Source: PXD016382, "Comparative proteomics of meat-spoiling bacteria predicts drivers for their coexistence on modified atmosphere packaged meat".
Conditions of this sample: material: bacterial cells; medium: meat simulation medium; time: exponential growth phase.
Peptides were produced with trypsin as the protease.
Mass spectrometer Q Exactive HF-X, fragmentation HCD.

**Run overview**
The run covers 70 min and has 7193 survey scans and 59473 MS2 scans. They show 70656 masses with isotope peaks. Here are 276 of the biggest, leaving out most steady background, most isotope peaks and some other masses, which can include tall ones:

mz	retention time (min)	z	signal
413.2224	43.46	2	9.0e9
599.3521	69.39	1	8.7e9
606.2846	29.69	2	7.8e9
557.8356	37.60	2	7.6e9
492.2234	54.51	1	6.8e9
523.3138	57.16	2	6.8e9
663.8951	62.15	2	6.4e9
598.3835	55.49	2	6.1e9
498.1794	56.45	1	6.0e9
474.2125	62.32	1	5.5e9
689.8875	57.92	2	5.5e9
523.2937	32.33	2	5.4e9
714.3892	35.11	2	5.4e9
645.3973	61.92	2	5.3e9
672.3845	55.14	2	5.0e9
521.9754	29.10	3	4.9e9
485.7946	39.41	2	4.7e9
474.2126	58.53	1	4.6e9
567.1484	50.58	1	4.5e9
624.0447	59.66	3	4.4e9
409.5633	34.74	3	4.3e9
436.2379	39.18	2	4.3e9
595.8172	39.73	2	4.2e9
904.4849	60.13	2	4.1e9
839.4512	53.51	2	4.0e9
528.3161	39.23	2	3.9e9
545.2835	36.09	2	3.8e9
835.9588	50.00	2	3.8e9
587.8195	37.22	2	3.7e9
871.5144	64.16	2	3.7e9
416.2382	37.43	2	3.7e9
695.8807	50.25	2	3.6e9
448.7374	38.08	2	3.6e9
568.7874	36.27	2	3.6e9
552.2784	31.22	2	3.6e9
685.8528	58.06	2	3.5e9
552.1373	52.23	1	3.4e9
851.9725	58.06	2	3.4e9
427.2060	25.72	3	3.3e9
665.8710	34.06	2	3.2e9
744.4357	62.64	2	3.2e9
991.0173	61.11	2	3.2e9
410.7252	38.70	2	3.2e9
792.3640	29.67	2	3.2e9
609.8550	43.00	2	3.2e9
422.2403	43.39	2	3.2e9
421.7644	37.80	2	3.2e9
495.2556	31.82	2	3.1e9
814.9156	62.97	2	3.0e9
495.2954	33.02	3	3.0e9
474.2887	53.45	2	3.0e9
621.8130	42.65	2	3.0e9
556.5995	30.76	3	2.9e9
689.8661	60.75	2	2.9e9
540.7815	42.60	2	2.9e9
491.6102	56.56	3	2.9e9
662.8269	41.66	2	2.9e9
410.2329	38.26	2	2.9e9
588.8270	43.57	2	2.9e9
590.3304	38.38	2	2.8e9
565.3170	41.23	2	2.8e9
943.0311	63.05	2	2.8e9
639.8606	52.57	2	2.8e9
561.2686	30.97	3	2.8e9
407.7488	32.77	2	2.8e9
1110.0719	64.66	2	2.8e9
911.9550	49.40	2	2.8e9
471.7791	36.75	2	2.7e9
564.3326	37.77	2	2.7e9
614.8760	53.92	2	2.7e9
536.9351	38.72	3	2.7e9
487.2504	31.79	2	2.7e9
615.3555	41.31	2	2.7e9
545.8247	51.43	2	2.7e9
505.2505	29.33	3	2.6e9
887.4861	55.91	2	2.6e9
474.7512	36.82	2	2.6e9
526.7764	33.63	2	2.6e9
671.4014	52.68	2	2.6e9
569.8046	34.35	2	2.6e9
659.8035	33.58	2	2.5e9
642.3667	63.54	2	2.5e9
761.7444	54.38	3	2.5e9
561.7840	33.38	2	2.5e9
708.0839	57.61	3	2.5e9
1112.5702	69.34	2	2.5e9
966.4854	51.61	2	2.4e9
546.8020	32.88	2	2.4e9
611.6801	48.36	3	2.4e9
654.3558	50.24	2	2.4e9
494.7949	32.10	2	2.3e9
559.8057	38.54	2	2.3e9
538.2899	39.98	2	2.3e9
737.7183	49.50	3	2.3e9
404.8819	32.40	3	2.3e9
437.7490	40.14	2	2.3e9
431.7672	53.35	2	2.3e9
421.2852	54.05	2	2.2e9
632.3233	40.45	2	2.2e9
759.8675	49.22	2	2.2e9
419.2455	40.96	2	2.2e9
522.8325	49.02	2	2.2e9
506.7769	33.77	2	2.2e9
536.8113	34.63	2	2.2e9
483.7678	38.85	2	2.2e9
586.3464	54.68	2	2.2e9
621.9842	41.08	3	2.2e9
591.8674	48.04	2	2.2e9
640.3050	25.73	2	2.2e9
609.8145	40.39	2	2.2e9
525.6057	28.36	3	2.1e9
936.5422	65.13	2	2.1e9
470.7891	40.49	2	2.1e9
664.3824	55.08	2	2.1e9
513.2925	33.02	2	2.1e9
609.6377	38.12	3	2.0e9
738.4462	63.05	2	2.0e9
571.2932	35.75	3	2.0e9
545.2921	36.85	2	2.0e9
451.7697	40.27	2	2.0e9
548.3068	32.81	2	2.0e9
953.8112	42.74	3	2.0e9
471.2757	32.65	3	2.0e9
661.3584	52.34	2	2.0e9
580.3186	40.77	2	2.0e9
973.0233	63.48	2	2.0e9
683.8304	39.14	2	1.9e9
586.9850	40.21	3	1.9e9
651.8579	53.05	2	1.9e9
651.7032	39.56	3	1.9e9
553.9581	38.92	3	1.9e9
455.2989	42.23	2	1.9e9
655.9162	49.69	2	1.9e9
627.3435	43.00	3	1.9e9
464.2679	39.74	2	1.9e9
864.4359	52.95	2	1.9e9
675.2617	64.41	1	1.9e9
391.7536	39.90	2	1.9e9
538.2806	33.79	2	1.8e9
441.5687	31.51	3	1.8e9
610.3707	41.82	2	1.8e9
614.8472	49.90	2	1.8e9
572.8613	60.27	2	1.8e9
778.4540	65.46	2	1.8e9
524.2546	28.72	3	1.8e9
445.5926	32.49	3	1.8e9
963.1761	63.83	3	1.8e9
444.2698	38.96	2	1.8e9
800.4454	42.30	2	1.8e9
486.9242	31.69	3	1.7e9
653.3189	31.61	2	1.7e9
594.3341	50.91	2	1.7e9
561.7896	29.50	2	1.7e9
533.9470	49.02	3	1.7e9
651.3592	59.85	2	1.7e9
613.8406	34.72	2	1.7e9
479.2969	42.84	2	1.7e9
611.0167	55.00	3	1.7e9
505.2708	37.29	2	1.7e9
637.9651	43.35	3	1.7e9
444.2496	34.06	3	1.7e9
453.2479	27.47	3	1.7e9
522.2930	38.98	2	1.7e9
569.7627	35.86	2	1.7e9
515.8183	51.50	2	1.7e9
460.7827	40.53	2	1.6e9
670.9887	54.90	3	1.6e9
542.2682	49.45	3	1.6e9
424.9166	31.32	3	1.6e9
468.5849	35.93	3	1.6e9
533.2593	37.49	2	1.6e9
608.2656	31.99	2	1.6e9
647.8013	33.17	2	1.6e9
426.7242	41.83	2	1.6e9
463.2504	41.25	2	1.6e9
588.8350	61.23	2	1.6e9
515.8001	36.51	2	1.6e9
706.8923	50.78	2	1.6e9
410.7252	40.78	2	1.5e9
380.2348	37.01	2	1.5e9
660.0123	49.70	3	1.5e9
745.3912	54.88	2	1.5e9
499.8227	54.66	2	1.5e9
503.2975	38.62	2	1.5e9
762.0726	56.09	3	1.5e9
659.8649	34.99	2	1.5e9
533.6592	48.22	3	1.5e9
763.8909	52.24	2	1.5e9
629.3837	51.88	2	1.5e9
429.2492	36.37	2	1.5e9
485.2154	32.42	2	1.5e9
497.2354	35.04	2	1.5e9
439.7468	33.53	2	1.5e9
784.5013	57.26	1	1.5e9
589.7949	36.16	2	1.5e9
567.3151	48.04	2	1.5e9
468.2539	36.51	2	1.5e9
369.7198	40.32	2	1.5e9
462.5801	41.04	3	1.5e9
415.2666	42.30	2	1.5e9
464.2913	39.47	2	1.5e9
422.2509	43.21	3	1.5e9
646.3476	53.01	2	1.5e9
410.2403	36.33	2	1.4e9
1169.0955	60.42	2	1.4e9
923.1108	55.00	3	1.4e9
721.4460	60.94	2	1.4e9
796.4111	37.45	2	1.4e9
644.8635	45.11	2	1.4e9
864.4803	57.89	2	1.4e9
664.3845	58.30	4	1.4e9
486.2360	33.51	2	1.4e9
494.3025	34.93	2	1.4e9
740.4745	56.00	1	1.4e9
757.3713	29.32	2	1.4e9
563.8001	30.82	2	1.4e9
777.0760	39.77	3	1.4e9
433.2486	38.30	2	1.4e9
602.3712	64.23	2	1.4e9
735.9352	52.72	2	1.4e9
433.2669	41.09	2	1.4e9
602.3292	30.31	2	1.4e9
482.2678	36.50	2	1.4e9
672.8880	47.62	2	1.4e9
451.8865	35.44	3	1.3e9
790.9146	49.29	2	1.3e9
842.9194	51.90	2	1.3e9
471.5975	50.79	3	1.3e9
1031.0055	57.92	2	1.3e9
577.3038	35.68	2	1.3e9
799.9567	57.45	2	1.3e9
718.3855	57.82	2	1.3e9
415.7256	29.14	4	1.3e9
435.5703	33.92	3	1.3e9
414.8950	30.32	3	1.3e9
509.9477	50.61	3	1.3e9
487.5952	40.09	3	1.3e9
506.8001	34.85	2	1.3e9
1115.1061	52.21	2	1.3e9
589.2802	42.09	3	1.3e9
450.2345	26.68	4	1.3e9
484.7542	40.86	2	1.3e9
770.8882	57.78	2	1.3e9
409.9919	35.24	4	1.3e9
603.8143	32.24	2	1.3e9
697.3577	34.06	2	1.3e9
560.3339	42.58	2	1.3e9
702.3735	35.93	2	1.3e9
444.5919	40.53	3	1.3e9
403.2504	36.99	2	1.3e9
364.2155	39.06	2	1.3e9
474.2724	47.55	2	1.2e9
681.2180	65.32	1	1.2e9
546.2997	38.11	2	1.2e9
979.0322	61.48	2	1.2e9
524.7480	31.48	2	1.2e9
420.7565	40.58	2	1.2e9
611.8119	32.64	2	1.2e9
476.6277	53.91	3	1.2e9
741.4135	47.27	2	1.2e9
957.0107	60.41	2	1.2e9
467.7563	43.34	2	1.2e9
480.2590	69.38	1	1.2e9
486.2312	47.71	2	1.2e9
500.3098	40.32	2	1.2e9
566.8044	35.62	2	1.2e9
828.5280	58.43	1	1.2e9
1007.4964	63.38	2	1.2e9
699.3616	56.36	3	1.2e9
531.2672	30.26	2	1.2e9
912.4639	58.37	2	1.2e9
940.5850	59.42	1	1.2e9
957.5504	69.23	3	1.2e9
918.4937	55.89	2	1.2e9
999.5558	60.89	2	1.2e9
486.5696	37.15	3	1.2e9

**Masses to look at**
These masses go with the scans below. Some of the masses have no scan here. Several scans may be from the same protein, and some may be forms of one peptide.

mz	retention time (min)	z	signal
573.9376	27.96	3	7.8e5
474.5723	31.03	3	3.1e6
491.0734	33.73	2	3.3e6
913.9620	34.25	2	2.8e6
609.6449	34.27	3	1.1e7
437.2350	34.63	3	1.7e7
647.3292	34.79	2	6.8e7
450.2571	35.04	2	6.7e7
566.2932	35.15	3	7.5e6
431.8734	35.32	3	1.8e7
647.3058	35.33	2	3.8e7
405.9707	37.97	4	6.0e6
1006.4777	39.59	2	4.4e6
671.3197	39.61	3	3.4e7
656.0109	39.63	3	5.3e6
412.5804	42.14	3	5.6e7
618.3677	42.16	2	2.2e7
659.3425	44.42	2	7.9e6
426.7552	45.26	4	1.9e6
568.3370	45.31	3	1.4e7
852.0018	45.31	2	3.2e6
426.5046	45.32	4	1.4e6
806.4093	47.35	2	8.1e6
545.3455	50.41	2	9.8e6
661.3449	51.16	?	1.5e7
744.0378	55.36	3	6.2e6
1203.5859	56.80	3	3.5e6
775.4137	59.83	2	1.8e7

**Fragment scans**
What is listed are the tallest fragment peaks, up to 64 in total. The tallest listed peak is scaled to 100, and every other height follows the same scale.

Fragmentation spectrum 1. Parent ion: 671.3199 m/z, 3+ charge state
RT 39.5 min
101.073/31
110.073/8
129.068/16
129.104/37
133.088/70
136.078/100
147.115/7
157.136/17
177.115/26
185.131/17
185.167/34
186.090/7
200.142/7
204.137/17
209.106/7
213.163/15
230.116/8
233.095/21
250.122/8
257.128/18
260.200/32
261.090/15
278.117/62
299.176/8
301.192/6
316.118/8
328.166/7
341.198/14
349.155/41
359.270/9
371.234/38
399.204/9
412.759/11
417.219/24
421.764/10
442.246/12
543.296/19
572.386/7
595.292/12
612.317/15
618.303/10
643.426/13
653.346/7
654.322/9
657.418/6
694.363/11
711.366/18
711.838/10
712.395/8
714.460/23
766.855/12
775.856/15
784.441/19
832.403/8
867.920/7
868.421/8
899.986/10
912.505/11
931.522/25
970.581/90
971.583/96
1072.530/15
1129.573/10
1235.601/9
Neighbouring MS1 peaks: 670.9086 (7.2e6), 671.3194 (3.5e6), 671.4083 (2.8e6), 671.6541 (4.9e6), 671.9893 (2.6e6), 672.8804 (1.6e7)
Match: YNAIEGEYC[+57.0215]QIQTTHGK, confident
Source protein: Peptidase M42 (CKN69_08090, A0A2R7ZZD8)
Assigned peaks: 101.07 is immonium Q, 110.07 is immonium H, 129.10 is y1-H2O, 136.08 is immonium Y, 147.12 is y1, 204.14 is y2, 250.12 is a2, 261.09 is b2-NH3, 278.12 is b2, 299.18 is int NAI, 316.12 is int EGE, 341.20 is y3, 349.16 is b3, 442.25 is y4, 543.30 is y5, 618.30 is y10 2+, 653.35 is y6-H2O, 766.86 is y13-H2O 2+, 775.86 is y13 2+, 784.44 is y7, 832.40 is y14 2+, 867.92 is y15 2+, 868.42 is y15 2+ isotope, 912.51 is y8, 1072.53 is y9, 1235.60 is y10

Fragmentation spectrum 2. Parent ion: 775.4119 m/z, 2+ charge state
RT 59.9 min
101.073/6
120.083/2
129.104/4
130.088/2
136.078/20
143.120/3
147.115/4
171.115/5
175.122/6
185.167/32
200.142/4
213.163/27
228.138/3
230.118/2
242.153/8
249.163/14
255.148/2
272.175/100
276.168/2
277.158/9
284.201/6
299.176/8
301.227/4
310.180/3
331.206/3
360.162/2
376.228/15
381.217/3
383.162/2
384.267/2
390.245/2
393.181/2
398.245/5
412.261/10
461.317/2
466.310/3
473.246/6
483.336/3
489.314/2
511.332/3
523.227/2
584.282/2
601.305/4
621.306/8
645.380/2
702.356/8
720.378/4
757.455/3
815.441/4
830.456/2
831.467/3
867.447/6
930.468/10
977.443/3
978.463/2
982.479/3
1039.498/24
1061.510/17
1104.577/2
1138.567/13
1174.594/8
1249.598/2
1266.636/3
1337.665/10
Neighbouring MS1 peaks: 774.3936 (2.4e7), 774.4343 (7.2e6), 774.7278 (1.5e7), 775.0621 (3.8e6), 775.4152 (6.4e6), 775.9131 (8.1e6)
Match: LGIQVGDFVSFDPR, confident
Source protein: Peptidase M42 (CKN69_08090, A0A2R7ZZD8)
Assigned peaks: 101.07 is immonium Q, 120.08 is immonium F, 143.12 is a2, 171.12 is b2, 175.12 is y1, 200.14 is int QV-CO, 228.14 is int QV, 242.15 is int IQ, 255.15 is y2-NH3, 272.18 is y2, 284.20 is b3, 299.18 is int GIQ, 360.16 is int FDP, 384.27 is a4, 398.25 is int GIQV, 412.26 is b4, 483.34 is a5, 511.33 is b5, 621.31 is y5, 720.38 is y6, 830.46 is b8, 867.45 is y7, 982.48 is y8, 1039.50 is y9, 1138.57 is y10, 1249.60 is y11-NH3, 1266.64 is y11
Another precursor seems to contribute: VIYLMDITQYYK [z=2] - 147.12 is y1, 213.16 is b2, 310.18 is y2, 376.23 is b3, 473.25 is y3, 489.31 is b4, 601.31 is y4, 702.36 is y5, 815.44 is y6, 930.47 is y7, 1061.51 is y8, 1174.59 is y9, 1337.67 is y10

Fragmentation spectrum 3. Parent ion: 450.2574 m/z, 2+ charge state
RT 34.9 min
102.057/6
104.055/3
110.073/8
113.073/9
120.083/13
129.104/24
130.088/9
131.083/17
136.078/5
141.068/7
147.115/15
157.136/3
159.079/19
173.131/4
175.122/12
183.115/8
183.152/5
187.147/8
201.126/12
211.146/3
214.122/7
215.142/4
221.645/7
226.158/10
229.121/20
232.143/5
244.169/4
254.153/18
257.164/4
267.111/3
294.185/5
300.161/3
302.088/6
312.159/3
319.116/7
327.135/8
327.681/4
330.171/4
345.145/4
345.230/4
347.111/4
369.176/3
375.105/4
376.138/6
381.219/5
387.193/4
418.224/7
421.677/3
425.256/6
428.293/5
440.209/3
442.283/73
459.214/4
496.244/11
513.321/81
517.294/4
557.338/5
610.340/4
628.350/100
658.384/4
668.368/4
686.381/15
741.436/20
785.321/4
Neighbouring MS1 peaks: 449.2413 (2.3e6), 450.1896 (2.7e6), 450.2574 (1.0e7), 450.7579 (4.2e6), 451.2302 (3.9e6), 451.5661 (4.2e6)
Match: GTIDAPIGR, confident
Source protein: Pseudouridine synthase (MX635_05320, A0AAW8R7Y0)
Assigned peaks: 131.08 is a2, 141.07 is b2-H2O, 159.08 is b2, 175.12 is y1, 183.15 is int PI-CO, 187.15 is int TI-CO, 201.13 is int ID-CO, 211.15 is int PI, 215.14 is int TI, 221.65 is y4 2+, 229.12 is int ID, 232.14 is y2, 244.17 is a3, 254.15 is b3-H2O, 257.16 is y5 2+, 300.16 is int IDA, 312.16 is int TID-H2O, 330.17 is int TID, 345.23 is y3, 387.19 is b4, 425.26 is y4-NH3, 442.28 is y4, 513.32 is y5, 610.34 is y6-H2O, 628.35 is y6, 668.37 is b7, 741.44 is y7

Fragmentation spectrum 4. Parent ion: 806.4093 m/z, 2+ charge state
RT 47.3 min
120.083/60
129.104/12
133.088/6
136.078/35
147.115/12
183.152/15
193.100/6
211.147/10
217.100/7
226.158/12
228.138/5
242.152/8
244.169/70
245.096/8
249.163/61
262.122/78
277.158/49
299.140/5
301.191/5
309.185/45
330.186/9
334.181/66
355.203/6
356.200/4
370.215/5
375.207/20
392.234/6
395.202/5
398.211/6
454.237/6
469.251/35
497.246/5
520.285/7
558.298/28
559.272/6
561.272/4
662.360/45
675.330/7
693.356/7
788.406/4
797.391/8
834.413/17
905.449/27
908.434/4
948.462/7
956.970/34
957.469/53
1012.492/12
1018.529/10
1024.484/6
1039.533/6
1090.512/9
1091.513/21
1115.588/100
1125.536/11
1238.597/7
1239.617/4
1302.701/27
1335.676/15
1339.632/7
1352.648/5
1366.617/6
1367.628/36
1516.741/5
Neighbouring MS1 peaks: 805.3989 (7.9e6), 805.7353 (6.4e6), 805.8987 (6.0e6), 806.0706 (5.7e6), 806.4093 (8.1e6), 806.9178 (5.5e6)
Match: YIGYPIAGDPTYGPK, fairly confident
Source protein: Pseudouridine synthase (MX635_05320, A0AAW8R7Y0)
Assigned peaks: 129.10 is y1-H2O, 136.08 is immonium Y, 147.12 is y1, 183.15 is int PI-CO, 211.15 is int PI, 226.16 is y2-H2O, 242.15 is int IAG, 244.17 is y2, 249.16 is a2, 277.16 is b2, 301.19 is y3, 334.18 is b3, 454.24 is int PIAGD, 469.25 is a4, 497.25 is b4, 558.30 is y11 2+, 662.36 is y6, 834.41 is y8, 905.45 is y9, 1018.53 is y10, 1115.59 is y11, 1335.68 is y13

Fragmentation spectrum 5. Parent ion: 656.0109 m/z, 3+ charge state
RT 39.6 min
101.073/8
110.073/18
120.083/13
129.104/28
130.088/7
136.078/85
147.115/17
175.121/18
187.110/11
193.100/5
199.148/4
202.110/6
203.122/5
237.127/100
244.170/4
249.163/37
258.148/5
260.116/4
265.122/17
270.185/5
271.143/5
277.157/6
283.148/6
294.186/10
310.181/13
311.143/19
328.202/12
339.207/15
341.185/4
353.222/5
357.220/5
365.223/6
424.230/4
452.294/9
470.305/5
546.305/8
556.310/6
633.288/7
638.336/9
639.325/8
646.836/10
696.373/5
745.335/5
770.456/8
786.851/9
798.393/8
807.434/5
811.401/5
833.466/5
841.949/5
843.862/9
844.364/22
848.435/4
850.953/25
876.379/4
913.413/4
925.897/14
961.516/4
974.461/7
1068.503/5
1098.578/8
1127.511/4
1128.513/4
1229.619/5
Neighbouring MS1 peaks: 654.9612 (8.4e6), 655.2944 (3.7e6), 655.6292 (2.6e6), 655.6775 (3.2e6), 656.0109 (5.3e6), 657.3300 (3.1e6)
Match: TYSGTILMHQTSVHVYK selected as M+1, confident
Source protein: Peptidase M42 (CKN69_08090, A0A2R7ZZD8)
Assigned peaks: 101.07 is immonium Q, 110.07 is immonium H, 129.10 is y1-H2O, 130.09 is y1-NH3, 136.08 is immonium Y, 147.12 is y1, 187.11 is int SV, 237.13 is a2, 265.12 is b2, 310.18 is y2, 546.31 is y4, 807.43 is y14 2+, 833.47 is y7, 841.95 is y15-H2O 2+, 850.95 is y15 2+, 961.52 is y8, 1098.58 is y9, 1229.62 is y10

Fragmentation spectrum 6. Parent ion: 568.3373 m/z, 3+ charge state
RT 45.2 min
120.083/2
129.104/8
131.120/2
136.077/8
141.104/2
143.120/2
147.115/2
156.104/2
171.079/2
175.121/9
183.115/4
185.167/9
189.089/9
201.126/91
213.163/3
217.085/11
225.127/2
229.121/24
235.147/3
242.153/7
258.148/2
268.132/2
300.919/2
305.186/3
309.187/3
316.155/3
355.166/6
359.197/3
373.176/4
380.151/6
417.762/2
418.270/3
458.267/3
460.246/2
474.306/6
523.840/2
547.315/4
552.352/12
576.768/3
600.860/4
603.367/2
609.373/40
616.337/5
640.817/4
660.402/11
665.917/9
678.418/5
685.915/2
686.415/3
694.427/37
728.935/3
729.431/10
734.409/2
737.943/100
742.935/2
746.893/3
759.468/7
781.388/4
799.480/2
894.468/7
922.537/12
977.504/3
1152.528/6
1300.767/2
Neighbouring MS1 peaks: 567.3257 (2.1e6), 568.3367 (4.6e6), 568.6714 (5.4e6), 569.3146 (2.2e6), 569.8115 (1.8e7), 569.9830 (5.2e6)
Match: DLSGINGVIRPGIVHR, confident
Source protein: Pseudouridine synthase (MX635_05320, A0AAW8R7Y0)
Assigned peaks: 175.12 is y1, 185.17 is int VI-CO, 201.13 is a2, 213.16 is int VI, 229.12 is b2, 258.15 is int LSG, 316.16 is b3, 355.17 is b4-H2O, 373.18 is b4, 417.76 is y7 2+, 474.31 is y8 2+, 523.84 is y9 2+, 552.35 is y10 2+, 600.86 is y11-NH3 2+, 609.37 is y11 2+, 665.92 is y12 2+, 678.42 is y6, 685.92 is y13-NH3 2+, 686.42 is y13-NH3 2+ isotope, 694.43 is y13 2+, 728.94 is y14-H2O 2+, 729.43 is y14-NH3 2+, 737.94 is y14 2+

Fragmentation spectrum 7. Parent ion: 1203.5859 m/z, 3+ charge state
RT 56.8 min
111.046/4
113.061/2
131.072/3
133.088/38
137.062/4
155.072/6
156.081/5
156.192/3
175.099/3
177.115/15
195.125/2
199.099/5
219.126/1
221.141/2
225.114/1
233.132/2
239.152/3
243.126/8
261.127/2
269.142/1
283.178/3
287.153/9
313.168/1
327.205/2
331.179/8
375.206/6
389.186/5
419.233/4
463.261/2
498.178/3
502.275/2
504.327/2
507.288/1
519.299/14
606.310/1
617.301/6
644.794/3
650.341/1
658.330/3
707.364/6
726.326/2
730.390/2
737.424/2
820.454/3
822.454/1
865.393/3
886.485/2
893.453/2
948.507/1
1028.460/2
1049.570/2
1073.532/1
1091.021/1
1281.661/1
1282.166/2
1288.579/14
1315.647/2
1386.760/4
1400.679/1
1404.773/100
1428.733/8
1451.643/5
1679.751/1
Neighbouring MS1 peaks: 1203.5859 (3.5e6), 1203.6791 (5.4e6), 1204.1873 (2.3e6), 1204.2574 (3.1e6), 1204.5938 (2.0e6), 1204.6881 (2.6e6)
Match: KQLTELC[+57.0215]EANQIPYQLDIYPYYGSDASAAMR, fairly confident
Source protein: Peptidase M42 (CKN69_08090, A0A2R7ZZD8)
Assigned peaks: 177.12 is b3-NH3 2+, 239.15 is b2-H2O, 606.31 is y6, 644.79 is y12 2+, 658.33 is b11 2+, 726.33 is y13 2+, 865.39 is y9, 1028.46 is y10, 1091.02 is y19 2+, 1288.58 is y12, 1315.65 is b11, 1428.73 is b12, 1451.64 is y13, 1679.75 is y15

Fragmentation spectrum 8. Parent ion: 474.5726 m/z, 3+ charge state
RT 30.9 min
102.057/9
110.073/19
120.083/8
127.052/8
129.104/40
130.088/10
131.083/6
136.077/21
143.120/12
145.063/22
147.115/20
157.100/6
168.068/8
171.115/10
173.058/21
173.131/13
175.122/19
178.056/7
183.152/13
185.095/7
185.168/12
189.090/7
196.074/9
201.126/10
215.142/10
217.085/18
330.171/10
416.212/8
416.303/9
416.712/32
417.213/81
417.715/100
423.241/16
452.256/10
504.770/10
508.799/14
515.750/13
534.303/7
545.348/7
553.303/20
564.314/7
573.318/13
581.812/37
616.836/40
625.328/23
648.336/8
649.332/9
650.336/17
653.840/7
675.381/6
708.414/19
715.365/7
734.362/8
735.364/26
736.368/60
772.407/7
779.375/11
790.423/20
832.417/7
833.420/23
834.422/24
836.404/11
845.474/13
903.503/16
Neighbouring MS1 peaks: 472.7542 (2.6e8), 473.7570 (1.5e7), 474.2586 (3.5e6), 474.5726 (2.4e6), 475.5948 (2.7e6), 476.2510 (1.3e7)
Match: DGSGPYHYELRK, confident
Source protein: Peptidase M42 (CKN69_08090, A0A2R7ZZD8)
Assigned peaks: 102.06 is immonium E, 110.07 is immonium H, 129.10 is y1-H2O, 130.09 is y1-NH3, 136.08 is immonium Y, 145.06 is a2, 147.12 is y1, 173.06 is b2, 416.30 is y3, 423.24 is y6 2+, 504.77 is y7 2+, 545.35 is y4, 553.30 is y8 2+, 581.81 is y9 2+, 625.33 is y10 2+, 653.84 is y11 2+, 708.41 is y5, 845.47 is y6

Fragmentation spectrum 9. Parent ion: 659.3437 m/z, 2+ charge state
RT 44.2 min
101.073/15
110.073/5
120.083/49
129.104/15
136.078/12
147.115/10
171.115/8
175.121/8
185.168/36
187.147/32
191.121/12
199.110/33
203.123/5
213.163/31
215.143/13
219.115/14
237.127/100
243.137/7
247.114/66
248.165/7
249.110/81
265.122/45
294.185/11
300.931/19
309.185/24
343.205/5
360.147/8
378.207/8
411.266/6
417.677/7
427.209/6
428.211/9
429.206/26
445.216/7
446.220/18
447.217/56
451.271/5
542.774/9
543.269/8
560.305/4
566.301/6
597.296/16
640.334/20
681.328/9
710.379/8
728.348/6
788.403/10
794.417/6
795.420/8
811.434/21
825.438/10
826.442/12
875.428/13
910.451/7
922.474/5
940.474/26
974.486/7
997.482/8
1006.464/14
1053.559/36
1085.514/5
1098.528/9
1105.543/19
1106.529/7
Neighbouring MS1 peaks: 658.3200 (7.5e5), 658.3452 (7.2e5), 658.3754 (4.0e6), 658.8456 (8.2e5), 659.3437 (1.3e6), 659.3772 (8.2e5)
Match: TYLETLGYETK, confident
Source protein: Peptidase M42 (CKN69_08090, A0A2R7ZZD8)
Assigned peaks: 129.10 is y1-H2O, 136.08 is immonium Y, 147.12 is y1, 237.13 is a2, 247.11 is b2-H2O, 248.17 is y2, 265.12 is b2, 378.21 is b3, 597.30 is y5, 710.38 is y6, 811.43 is y7, 940.47 is y8, 1053.56 is y9

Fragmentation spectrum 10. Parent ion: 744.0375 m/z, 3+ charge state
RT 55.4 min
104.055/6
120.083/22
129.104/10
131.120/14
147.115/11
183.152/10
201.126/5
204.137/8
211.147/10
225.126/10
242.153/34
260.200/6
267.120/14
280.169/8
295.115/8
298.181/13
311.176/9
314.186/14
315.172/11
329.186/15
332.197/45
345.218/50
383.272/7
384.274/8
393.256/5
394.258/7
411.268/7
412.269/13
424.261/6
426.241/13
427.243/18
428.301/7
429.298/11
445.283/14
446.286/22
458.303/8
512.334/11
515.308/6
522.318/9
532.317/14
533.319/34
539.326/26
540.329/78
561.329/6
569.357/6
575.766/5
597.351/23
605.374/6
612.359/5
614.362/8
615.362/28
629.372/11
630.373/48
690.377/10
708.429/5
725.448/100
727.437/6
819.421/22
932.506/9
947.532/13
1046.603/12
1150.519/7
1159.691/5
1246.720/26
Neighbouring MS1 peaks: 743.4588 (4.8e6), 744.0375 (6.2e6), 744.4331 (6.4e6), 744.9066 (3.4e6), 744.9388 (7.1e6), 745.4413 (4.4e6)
Match: unknown

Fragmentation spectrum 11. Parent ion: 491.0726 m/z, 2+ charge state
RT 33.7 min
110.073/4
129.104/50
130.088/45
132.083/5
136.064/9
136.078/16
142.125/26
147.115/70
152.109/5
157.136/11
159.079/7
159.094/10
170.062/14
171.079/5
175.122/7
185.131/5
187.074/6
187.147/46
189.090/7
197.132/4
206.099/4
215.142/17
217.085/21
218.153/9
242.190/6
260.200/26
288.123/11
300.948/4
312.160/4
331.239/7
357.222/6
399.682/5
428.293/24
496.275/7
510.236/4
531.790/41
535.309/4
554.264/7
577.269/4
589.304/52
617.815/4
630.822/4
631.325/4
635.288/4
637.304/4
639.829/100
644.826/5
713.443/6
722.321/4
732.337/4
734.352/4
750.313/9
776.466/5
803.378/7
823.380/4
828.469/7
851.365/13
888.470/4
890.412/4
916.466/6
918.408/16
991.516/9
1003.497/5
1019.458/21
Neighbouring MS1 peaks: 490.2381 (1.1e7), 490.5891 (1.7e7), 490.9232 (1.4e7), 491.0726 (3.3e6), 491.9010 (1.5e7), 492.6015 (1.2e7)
Match: unidentified

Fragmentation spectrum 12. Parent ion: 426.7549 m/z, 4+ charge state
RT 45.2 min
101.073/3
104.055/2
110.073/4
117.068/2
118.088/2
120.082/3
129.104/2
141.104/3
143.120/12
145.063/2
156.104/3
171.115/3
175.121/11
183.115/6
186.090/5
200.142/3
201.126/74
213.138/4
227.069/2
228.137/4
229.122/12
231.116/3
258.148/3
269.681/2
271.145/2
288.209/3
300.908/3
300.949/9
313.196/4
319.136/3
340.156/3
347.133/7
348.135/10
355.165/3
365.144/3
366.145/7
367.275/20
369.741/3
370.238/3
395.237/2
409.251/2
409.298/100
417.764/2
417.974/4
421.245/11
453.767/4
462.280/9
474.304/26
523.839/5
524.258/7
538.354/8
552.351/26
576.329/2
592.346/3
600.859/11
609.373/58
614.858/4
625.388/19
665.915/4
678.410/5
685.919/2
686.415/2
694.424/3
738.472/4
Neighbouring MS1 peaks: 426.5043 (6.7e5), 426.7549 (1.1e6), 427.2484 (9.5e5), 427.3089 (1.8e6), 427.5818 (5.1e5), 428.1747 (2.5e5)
Match: DLSGINGVIRPGIVHR selected as M+1, confident
Source protein: Pseudouridine synthase (MX635_05320, A0AAW8R7Y0)
Assigned peaks: 110.07 is immonium H, 117.07 is int SG-CO, 143.12 is int GI-CO, 145.06 is int SG, 171.12 is int GI, 175.12 is y1, 200.14 is int IN-CO, 201.13 is a2, 228.14 is int IN, 229.12 is b2, 258.15 is int LSG, 271.15 is int NGV, 355.17 is b4-H2O, 409.25 is y7-NH3 2+, 417.76 is y7 2+, 474.30 is y8 2+, 523.84 is y9 2+, 552.35 is y10 2+, 600.86 is y11-NH3 2+, 609.37 is y11 2+, 665.92 is y12 2+, 678.41 is y6, 685.92 is y13-NH3 2+, 686.42 is y13-NH3 2+ isotope, 694.42 is y13 2+

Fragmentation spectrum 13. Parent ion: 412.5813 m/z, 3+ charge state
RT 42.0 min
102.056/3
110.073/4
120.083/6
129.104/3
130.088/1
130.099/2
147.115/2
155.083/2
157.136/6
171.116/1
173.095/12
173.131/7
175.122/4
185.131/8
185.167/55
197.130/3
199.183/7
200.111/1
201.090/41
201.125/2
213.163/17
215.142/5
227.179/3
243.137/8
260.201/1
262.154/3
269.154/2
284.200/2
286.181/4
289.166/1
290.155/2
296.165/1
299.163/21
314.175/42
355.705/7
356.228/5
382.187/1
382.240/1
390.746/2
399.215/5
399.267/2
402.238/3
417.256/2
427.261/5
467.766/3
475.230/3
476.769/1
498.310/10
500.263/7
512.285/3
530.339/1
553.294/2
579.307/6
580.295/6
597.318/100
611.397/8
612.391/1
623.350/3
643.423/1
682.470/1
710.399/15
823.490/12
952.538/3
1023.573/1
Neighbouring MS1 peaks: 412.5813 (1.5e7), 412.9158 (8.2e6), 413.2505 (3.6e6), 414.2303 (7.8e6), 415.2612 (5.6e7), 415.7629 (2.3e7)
Match: VLAELLPTHSR, confident
Source protein: Pseudouridine synthase (MX635_05320, A0AAW8R7Y0)
Assigned peaks: 102.06 is immonium E, 110.07 is immonium H, 157.14 is int LA-CO, 173.10 is int AE-CO, 175.12 is y1, 185.13 is int LA, 185.17 is a2, 199.18 is int LL-CO, 200.11 is y3 2+, 201.09 is int AE, 213.16 is b2, 215.14 is int EL-CO, 227.18 is int LL, 243.14 is int EL, 262.15 is y2, 284.20 is b3, 290.16 is y5-H2O 2+, 296.17 is int LAE-H2O, 299.16 is y5 2+, 314.18 is int LAE, 355.71 is y6 2+, 382.19 is y3-NH3, 399.22 is y3, 427.26 is int LAEL, 467.77 is y8-H2O 2+, 476.77 is y8 2+, 500.26 is y4, 512.29 is y9 2+, 579.31 is y5-H2O, 580.30 is y5-NH3, 597.32 is y5, 710.40 is y6, 823.49 is y7, 952.54 is y8, 1023.57 is y9

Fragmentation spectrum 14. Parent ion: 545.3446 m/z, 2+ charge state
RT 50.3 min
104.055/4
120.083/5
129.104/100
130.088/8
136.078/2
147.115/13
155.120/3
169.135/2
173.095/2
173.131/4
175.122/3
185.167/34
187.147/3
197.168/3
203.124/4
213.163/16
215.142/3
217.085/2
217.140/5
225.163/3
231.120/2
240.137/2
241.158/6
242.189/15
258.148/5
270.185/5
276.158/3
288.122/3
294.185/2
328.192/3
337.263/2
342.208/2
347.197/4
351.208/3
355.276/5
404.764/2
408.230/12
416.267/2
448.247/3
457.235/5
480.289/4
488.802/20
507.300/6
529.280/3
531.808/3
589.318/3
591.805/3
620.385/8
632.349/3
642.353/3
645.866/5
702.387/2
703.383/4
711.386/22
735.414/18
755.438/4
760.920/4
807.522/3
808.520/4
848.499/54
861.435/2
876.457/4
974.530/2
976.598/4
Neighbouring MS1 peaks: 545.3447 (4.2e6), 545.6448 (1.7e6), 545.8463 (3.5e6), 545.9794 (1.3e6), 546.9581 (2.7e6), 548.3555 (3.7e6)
Match: LKLDLVGGFK, confident
Source protein: Peptidase M42 (CKN69_08090, A0A2R7ZZD8)
Assigned peaks: 120.08 is immonium F, 129.10 is y1-H2O, 130.09 is y1-NH3, 147.12 is y1, 225.16 is b2-NH3, 242.19 is b2, 270.19 is int LVG, 294.19 is y2, 328.19 is int DLV, 337.26 is b3-H2O, 342.21 is int LDL, 351.21 is y3, 355.28 is b3, 408.23 is y4, 480.29 is y9-NH3 2+, 488.80 is y9 2+, 507.30 is y5, 620.39 is y6, 735.41 is y7, 848.50 is y8, 976.60 is y9

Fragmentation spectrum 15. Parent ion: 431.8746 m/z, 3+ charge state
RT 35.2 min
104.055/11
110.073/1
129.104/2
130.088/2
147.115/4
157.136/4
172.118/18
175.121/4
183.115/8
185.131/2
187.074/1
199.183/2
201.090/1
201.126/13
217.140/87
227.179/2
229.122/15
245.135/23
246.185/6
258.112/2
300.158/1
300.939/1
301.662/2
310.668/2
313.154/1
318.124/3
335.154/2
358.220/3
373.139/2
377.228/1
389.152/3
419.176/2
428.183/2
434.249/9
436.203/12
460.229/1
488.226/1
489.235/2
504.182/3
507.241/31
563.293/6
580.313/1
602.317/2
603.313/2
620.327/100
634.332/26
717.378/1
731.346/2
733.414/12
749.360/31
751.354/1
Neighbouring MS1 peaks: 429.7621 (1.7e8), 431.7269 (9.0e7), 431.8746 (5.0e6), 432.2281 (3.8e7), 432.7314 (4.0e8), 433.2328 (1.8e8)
Match: DGSGPYHYELR, fairly confident
Source protein: Peptidase M42 (CKN69_08090, A0A2R7ZZD8)
Assigned peaks: 110.07 is immonium H, 175.12 is y1, 563.29 is y4-NH3, 580.31 is y4, 717.38 is y5

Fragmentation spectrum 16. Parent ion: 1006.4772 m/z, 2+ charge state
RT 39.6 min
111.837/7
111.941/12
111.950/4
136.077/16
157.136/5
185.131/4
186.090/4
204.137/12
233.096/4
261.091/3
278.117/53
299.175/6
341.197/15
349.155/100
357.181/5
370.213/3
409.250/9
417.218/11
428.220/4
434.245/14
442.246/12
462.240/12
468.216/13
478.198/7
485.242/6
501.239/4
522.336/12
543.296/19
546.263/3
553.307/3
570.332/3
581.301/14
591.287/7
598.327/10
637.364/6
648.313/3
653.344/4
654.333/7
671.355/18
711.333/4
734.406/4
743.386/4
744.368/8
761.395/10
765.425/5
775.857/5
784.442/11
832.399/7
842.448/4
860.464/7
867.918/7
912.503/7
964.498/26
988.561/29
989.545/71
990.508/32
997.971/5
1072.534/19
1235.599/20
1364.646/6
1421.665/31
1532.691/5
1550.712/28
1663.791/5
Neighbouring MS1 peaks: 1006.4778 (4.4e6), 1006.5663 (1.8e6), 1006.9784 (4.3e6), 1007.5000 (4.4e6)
Same neutral mass as scan 1, in a different charge state and at about the same time. The peaks in common include that scan's y5, y7, y8, y9, y10, y13 2+, y14 2+ and y15 2+.
Match: YNAIEGEYC[+57.0215]QIQTTHGK, confident
Source protein: Peptidase M42 (CKN69_08090, A0A2R7ZZD8)
Assigned peaks: 136.08 is immonium Y, 157.14 is int AI-CO, 185.13 is int AI, 186.09 is int NA, 204.14 is y2, 261.09 is b2-NH3, 278.12 is b2, 299.18 is int NAI, 341.20 is y3, 349.16 is b3, 370.21 is int QIQ, 428.22 is int NAIE, 434.25 is a4, 442.25 is y4, 462.24 is b4, 543.30 is y5, 591.29 is b5, 648.31 is b6, 653.34 is y6-H2O, 654.33 is y6-NH3, 671.36 is y6, 711.33 is y12 2+, 775.86 is y13 2+, 784.44 is y7, 832.40 is y14 2+, 867.92 is y15 2+, 912.50 is y8, 997.97 is precursor-NH3 2+, 1072.53 is y9, 1235.60 is y10, 1364.65 is y11, 1421.67 is y12, 1532.69 is y13-H2O, 1550.71 is y13, 1663.79 is y14

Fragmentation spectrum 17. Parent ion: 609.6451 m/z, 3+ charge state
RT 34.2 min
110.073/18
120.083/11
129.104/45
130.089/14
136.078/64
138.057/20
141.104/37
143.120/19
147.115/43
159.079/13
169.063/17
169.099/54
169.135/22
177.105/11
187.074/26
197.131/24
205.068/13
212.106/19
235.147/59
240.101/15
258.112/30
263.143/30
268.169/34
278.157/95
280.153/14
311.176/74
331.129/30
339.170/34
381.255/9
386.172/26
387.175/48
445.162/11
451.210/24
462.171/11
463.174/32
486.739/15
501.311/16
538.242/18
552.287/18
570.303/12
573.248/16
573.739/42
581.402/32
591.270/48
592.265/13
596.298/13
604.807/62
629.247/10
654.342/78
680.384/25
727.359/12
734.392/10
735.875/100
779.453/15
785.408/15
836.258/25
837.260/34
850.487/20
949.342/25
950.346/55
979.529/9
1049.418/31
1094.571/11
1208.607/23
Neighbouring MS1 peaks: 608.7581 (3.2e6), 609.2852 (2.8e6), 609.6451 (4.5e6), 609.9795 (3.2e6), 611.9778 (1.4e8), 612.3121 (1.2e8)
Match: EGAVYVNDEAVKQNYK, confident
Source protein: Pseudouridine synthase (MX635_05320, A0AAW8R7Y0)
Assigned peaks: 129.10 is y1-H2O, 130.09 is y1-NH3, 136.08 is immonium Y, 147.12 is y1, 159.08 is a2, 169.06 is b2-H2O, 187.07 is b2, 240.10 is b3-H2O, 258.11 is b3, 339.17 is b4-H2O, 552.29 is y4, 596.30 is y10-NH3 2+, 604.81 is y10 2+, 654.34 is y11 2+, 680.38 is y5, 727.36 is y12-NH3 2+, 735.88 is y12 2+, 779.45 is y6, 785.41 is y13 2+, 850.49 is y7, 979.53 is y8, 1094.57 is y9, 1208.61 is y10

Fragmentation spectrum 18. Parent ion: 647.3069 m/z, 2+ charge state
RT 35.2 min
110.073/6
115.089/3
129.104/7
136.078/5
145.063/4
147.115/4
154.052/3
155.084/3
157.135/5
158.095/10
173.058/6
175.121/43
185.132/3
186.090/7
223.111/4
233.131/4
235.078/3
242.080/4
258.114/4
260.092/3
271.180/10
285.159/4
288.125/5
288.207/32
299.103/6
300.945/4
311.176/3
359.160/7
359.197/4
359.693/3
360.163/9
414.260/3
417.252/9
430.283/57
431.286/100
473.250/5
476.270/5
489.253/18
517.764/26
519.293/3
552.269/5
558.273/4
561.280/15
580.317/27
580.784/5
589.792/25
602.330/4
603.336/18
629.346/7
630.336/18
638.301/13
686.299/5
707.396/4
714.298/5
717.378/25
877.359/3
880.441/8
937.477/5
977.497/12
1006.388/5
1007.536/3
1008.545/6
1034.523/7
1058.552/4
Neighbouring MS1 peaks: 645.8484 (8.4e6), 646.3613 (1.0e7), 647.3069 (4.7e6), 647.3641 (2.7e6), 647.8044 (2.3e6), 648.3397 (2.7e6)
Same neutral mass as scan 15, at another charge and at about the same time. Shared peaks include scan 15's y1, y4 and y5.
Match: DGSGPYHYELR, confident
Source protein: Peptidase M42 (CKN69_08090, A0A2R7ZZD8)
Assigned peaks: 110.07 is immonium H, 136.08 is immonium Y, 145.06 is a2, 155.08 is int GP, 158.10 is y1-NH3, 173.06 is b2, 175.12 is y1, 242.08 is b3-H2O, 260.09 is b3, 271.18 is y2-NH3, 288.21 is y2, 299.10 is b4-H2O, 359.20 is y5 2+, 417.25 is y3, 489.25 is y7 2+, 517.76 is y8 2+, 561.28 is y9 2+, 580.32 is y4, 580.78 is y10-H2O 2+, 589.79 is y10 2+, 638.30 is precursor-H2O 2+, 686.30 is a7, 714.30 is b7, 717.38 is y5, 877.36 is b8, 880.44 is y6, 977.50 is y7, 1034.52 is y8

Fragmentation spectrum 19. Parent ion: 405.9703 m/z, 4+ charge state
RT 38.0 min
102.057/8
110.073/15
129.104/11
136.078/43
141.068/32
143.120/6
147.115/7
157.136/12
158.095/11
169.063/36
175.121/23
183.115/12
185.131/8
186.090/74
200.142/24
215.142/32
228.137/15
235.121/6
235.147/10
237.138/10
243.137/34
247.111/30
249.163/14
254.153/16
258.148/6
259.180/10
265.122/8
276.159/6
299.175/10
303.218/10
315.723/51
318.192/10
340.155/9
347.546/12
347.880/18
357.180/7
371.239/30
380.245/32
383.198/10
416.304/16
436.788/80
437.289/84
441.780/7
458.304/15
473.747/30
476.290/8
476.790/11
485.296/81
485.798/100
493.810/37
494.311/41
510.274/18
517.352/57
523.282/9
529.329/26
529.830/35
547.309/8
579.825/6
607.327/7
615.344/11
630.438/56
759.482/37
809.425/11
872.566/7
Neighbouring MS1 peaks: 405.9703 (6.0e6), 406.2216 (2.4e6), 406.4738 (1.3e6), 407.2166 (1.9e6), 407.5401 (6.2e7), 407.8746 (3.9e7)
Match: EYVALVHGEIPHEK, fairly confident
Source protein: Pseudouridine synthase (MX635_05320, A0AAW8R7Y0)
Assigned peaks: 102.06 is a1, 110.07 is immonium H, 129.10 is y1-H2O, 136.08 is immonium Y, 147.12 is y1, 258.15 is y2-H2O, 265.12 is a2, 276.16 is y2, 473.75 is y8 2+, 510.27 is y4, 523.28 is y9 2+, 579.83 is y10 2+, 615.34 is y11 2+, 809.43 is y7

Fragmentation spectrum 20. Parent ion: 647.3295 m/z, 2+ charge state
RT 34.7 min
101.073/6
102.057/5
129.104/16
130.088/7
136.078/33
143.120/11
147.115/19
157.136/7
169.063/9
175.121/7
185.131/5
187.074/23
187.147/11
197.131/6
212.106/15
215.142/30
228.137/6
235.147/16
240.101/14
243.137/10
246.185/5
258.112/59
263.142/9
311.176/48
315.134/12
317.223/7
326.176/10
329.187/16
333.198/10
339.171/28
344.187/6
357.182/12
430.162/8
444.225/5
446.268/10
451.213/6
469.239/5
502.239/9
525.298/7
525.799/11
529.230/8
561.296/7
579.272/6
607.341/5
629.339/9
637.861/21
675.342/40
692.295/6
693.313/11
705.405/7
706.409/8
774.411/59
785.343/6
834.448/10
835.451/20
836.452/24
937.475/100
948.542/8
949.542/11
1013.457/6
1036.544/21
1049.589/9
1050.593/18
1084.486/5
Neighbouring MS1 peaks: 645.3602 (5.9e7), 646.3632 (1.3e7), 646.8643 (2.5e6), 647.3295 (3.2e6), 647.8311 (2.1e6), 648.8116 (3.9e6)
Against scan 17, the neutral mass is about 533.27 Da lighter. The peaks in common include scan 17's b2, b3 and y1. Shifted by that mass: scan 17's y6 to 246.19 (y2 here), y7 to 317.22 (y3 here), y8 to 446.27 (y4 here), y9 to 561.30 (y5 here), y10 to 675.34 (y6 here).
Match: EGAVYVNDEAVK, confident
Source protein: Pseudouridine synthase (MX635_05320, A0AAW8R7Y0)
Assigned peaks: 102.06 is a1, 129.10 is y1-H2O, 130.09 is y1-NH3, 136.08 is immonium Y, 147.12 is y1, 169.06 is b2-H2O, 187.07 is b2, 228.14 is int GAV, 235.15 is int VY-CO, 240.10 is b3-H2O, 246.19 is y2, 258.11 is b3, 263.14 is int VY, 317.22 is y3, 329.19 is a4, 339.17 is b4-H2O, 357.18 is b4, 430.16 is int NDEA, 446.27 is y4, 469.24 is y8 2+, 502.24 is b5-H2O, 561.30 is y5, 675.34 is y6, 774.41 is y7, 937.48 is y8, 1036.54 is y9

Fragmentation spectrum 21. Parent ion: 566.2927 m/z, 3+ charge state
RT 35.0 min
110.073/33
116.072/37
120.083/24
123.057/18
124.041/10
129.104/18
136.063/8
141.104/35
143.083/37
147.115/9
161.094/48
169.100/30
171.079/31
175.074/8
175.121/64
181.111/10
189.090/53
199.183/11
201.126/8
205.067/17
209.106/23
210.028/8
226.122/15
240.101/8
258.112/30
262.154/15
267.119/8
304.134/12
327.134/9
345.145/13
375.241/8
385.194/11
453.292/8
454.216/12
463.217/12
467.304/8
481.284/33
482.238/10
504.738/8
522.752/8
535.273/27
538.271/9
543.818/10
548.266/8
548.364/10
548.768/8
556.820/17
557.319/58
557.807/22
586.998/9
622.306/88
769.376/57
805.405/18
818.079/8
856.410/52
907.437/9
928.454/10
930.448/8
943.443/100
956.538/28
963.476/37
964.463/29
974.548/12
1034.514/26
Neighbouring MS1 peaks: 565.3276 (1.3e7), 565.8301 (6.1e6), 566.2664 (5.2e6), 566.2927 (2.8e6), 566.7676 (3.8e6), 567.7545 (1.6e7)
Match: none found

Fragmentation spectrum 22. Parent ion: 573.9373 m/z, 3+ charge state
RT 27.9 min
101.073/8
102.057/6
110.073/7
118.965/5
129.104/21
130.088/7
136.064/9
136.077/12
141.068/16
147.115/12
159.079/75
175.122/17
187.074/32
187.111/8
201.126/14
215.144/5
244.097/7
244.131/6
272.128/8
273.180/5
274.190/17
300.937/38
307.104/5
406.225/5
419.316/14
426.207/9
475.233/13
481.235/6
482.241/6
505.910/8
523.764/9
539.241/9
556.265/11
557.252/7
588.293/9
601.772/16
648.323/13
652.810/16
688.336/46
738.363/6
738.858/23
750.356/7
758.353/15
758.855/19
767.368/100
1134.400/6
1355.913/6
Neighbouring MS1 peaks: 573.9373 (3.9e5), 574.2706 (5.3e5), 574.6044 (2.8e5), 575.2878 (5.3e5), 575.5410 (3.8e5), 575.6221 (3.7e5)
Match: DAGTAERNQENMEVR, confident
Source protein: Peptidase M42 (CKN69_08090, A0A2R7ZZD8)
Assigned peaks: 101.07 is immonium Q, 102.06 is immonium E, 159.08 is a2, 175.12 is y1, 187.07 is b2, 244.10 is b3, 274.19 is y2, 588.29 is y9 2+, 648.32 is y5, 652.81 is y10 2+, 688.34 is y11 2+, 738.86 is y12 2+, 758.86 is y13-NH3 2+, 767.37 is y13 2+

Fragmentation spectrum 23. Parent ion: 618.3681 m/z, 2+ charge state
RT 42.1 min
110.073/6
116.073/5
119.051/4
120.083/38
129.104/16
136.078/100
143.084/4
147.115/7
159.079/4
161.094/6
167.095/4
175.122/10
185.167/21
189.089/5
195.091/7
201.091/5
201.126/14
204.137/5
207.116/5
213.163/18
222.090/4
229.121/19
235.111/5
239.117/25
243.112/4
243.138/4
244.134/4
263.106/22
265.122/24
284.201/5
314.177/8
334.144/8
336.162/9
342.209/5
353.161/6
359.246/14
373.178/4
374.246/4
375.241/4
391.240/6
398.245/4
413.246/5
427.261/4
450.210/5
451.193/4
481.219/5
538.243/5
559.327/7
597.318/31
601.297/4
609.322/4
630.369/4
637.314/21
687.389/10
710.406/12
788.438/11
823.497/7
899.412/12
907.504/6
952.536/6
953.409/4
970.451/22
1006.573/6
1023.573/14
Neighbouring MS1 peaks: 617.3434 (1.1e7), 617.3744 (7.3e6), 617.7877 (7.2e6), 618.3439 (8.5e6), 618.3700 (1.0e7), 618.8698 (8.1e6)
The same neutral mass as scan 13, at another charge and at about the same time. Recurring here: scan 13's b2, b3, y1, y5, y6, y7, y8 and y9.
Match: VLAELLPTHSR, confident
Source protein: Pseudouridine synthase (MX635_05320, A0AAW8R7Y0)
Assigned peaks: 110.07 is immonium H, 175.12 is y1, 185.17 is a2, 213.16 is b2, 284.20 is b3, 413.25 is b4, 597.32 is y5, 710.41 is y6, 823.50 is y7, 952.54 is y8, 1023.57 is y9

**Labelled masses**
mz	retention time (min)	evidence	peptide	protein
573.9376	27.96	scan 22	DAGTAERNQENMEVR	Peptidase M42 (A0A2R7ZZD8)
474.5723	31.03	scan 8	DGSGPYHYELRK	Peptidase M42 (A0A2R7ZZD8)
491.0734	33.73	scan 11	no label	-
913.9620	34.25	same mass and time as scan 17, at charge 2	EGAVYVNDEAVKQNYK	Pseudouridine synthase (A0AAW8R7Y0)
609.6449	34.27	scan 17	EGAVYVNDEAVKQNYK	Pseudouridine synthase (A0AAW8R7Y0)
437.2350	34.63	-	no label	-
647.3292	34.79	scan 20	EGAVYVNDEAVK	Pseudouridine synthase (A0AAW8R7Y0)
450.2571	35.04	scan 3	GTIDAPIGR	Pseudouridine synthase (A0AAW8R7Y0)
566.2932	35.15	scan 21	no label	-
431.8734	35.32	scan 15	DGSGPYHYELR	Peptidase M42 (A0A2R7ZZD8)
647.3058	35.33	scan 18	DGSGPYHYELR	Peptidase M42 (A0A2R7ZZD8)
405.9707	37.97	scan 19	EYVALVHGEIPHEK	Pseudouridine synthase (A0AAW8R7Y0)
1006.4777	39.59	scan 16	YNAIEGEYC[+57.0215]QIQTTHGK	Peptidase M42 (A0A2R7ZZD8)
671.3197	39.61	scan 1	YNAIEGEYC[+57.0215]QIQTTHGK	Peptidase M42 (A0A2R7ZZD8)
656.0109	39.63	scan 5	TYSGTILMHQTSVHVYK selected as M+1	Peptidase M42 (A0A2R7ZZD8)
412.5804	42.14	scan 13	VLAELLPTHSR	Pseudouridine synthase (A0AAW8R7Y0)
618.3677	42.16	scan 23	VLAELLPTHSR	Pseudouridine synthase (A0AAW8R7Y0)
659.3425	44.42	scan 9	TYLETLGYETK	Peptidase M42 (A0A2R7ZZD8)
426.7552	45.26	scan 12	DLSGINGVIRPGIVHR selected as M+1	Pseudouridine synthase (A0AAW8R7Y0)
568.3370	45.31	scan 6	DLSGINGVIRPGIVHR	Pseudouridine synthase (A0AAW8R7Y0)
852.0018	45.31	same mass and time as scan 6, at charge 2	DLSGINGVIRPGIVHR	Pseudouridine synthase (A0AAW8R7Y0)
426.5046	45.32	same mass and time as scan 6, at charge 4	DLSGINGVIRPGIVHR	Pseudouridine synthase (A0AAW8R7Y0)
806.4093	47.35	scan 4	YIGYPIAGDPTYGPK	Pseudouridine synthase (A0AAW8R7Y0)
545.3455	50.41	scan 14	LKLDLVGGFK	Peptidase M42 (A0A2R7ZZD8)
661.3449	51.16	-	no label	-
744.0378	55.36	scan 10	no label	-
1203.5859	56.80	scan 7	KQLTELC[+57.0215]EANQIPYQLDIYPYYGSDASAAMR	Peptidase M42 (A0A2R7ZZD8)
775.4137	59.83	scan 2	LGIQVGDFVSFDPR	Peptidase M42 (A0A2R7ZZD8)

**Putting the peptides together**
- Scans 1, 2, 5, 7, 8, 9, 14, 15, 16, 18 and 22: 9 peptides of Peptidase M42 (CKN69_08090, A0A2R7ZZD8). These scans cover residues 31-41, 83-141, 155-168 and 259-300 of its 344 residues.
- Scans 3, 4, 6, 12, 13, 17, 19, 20 and 23: 7 peptides of Pseudouridine synthase (MX635_05320, A0AAW8R7Y0). These scans cover residues 19-29, 38-53, 120-135, 168-190 and 241-255 of its 302 residues.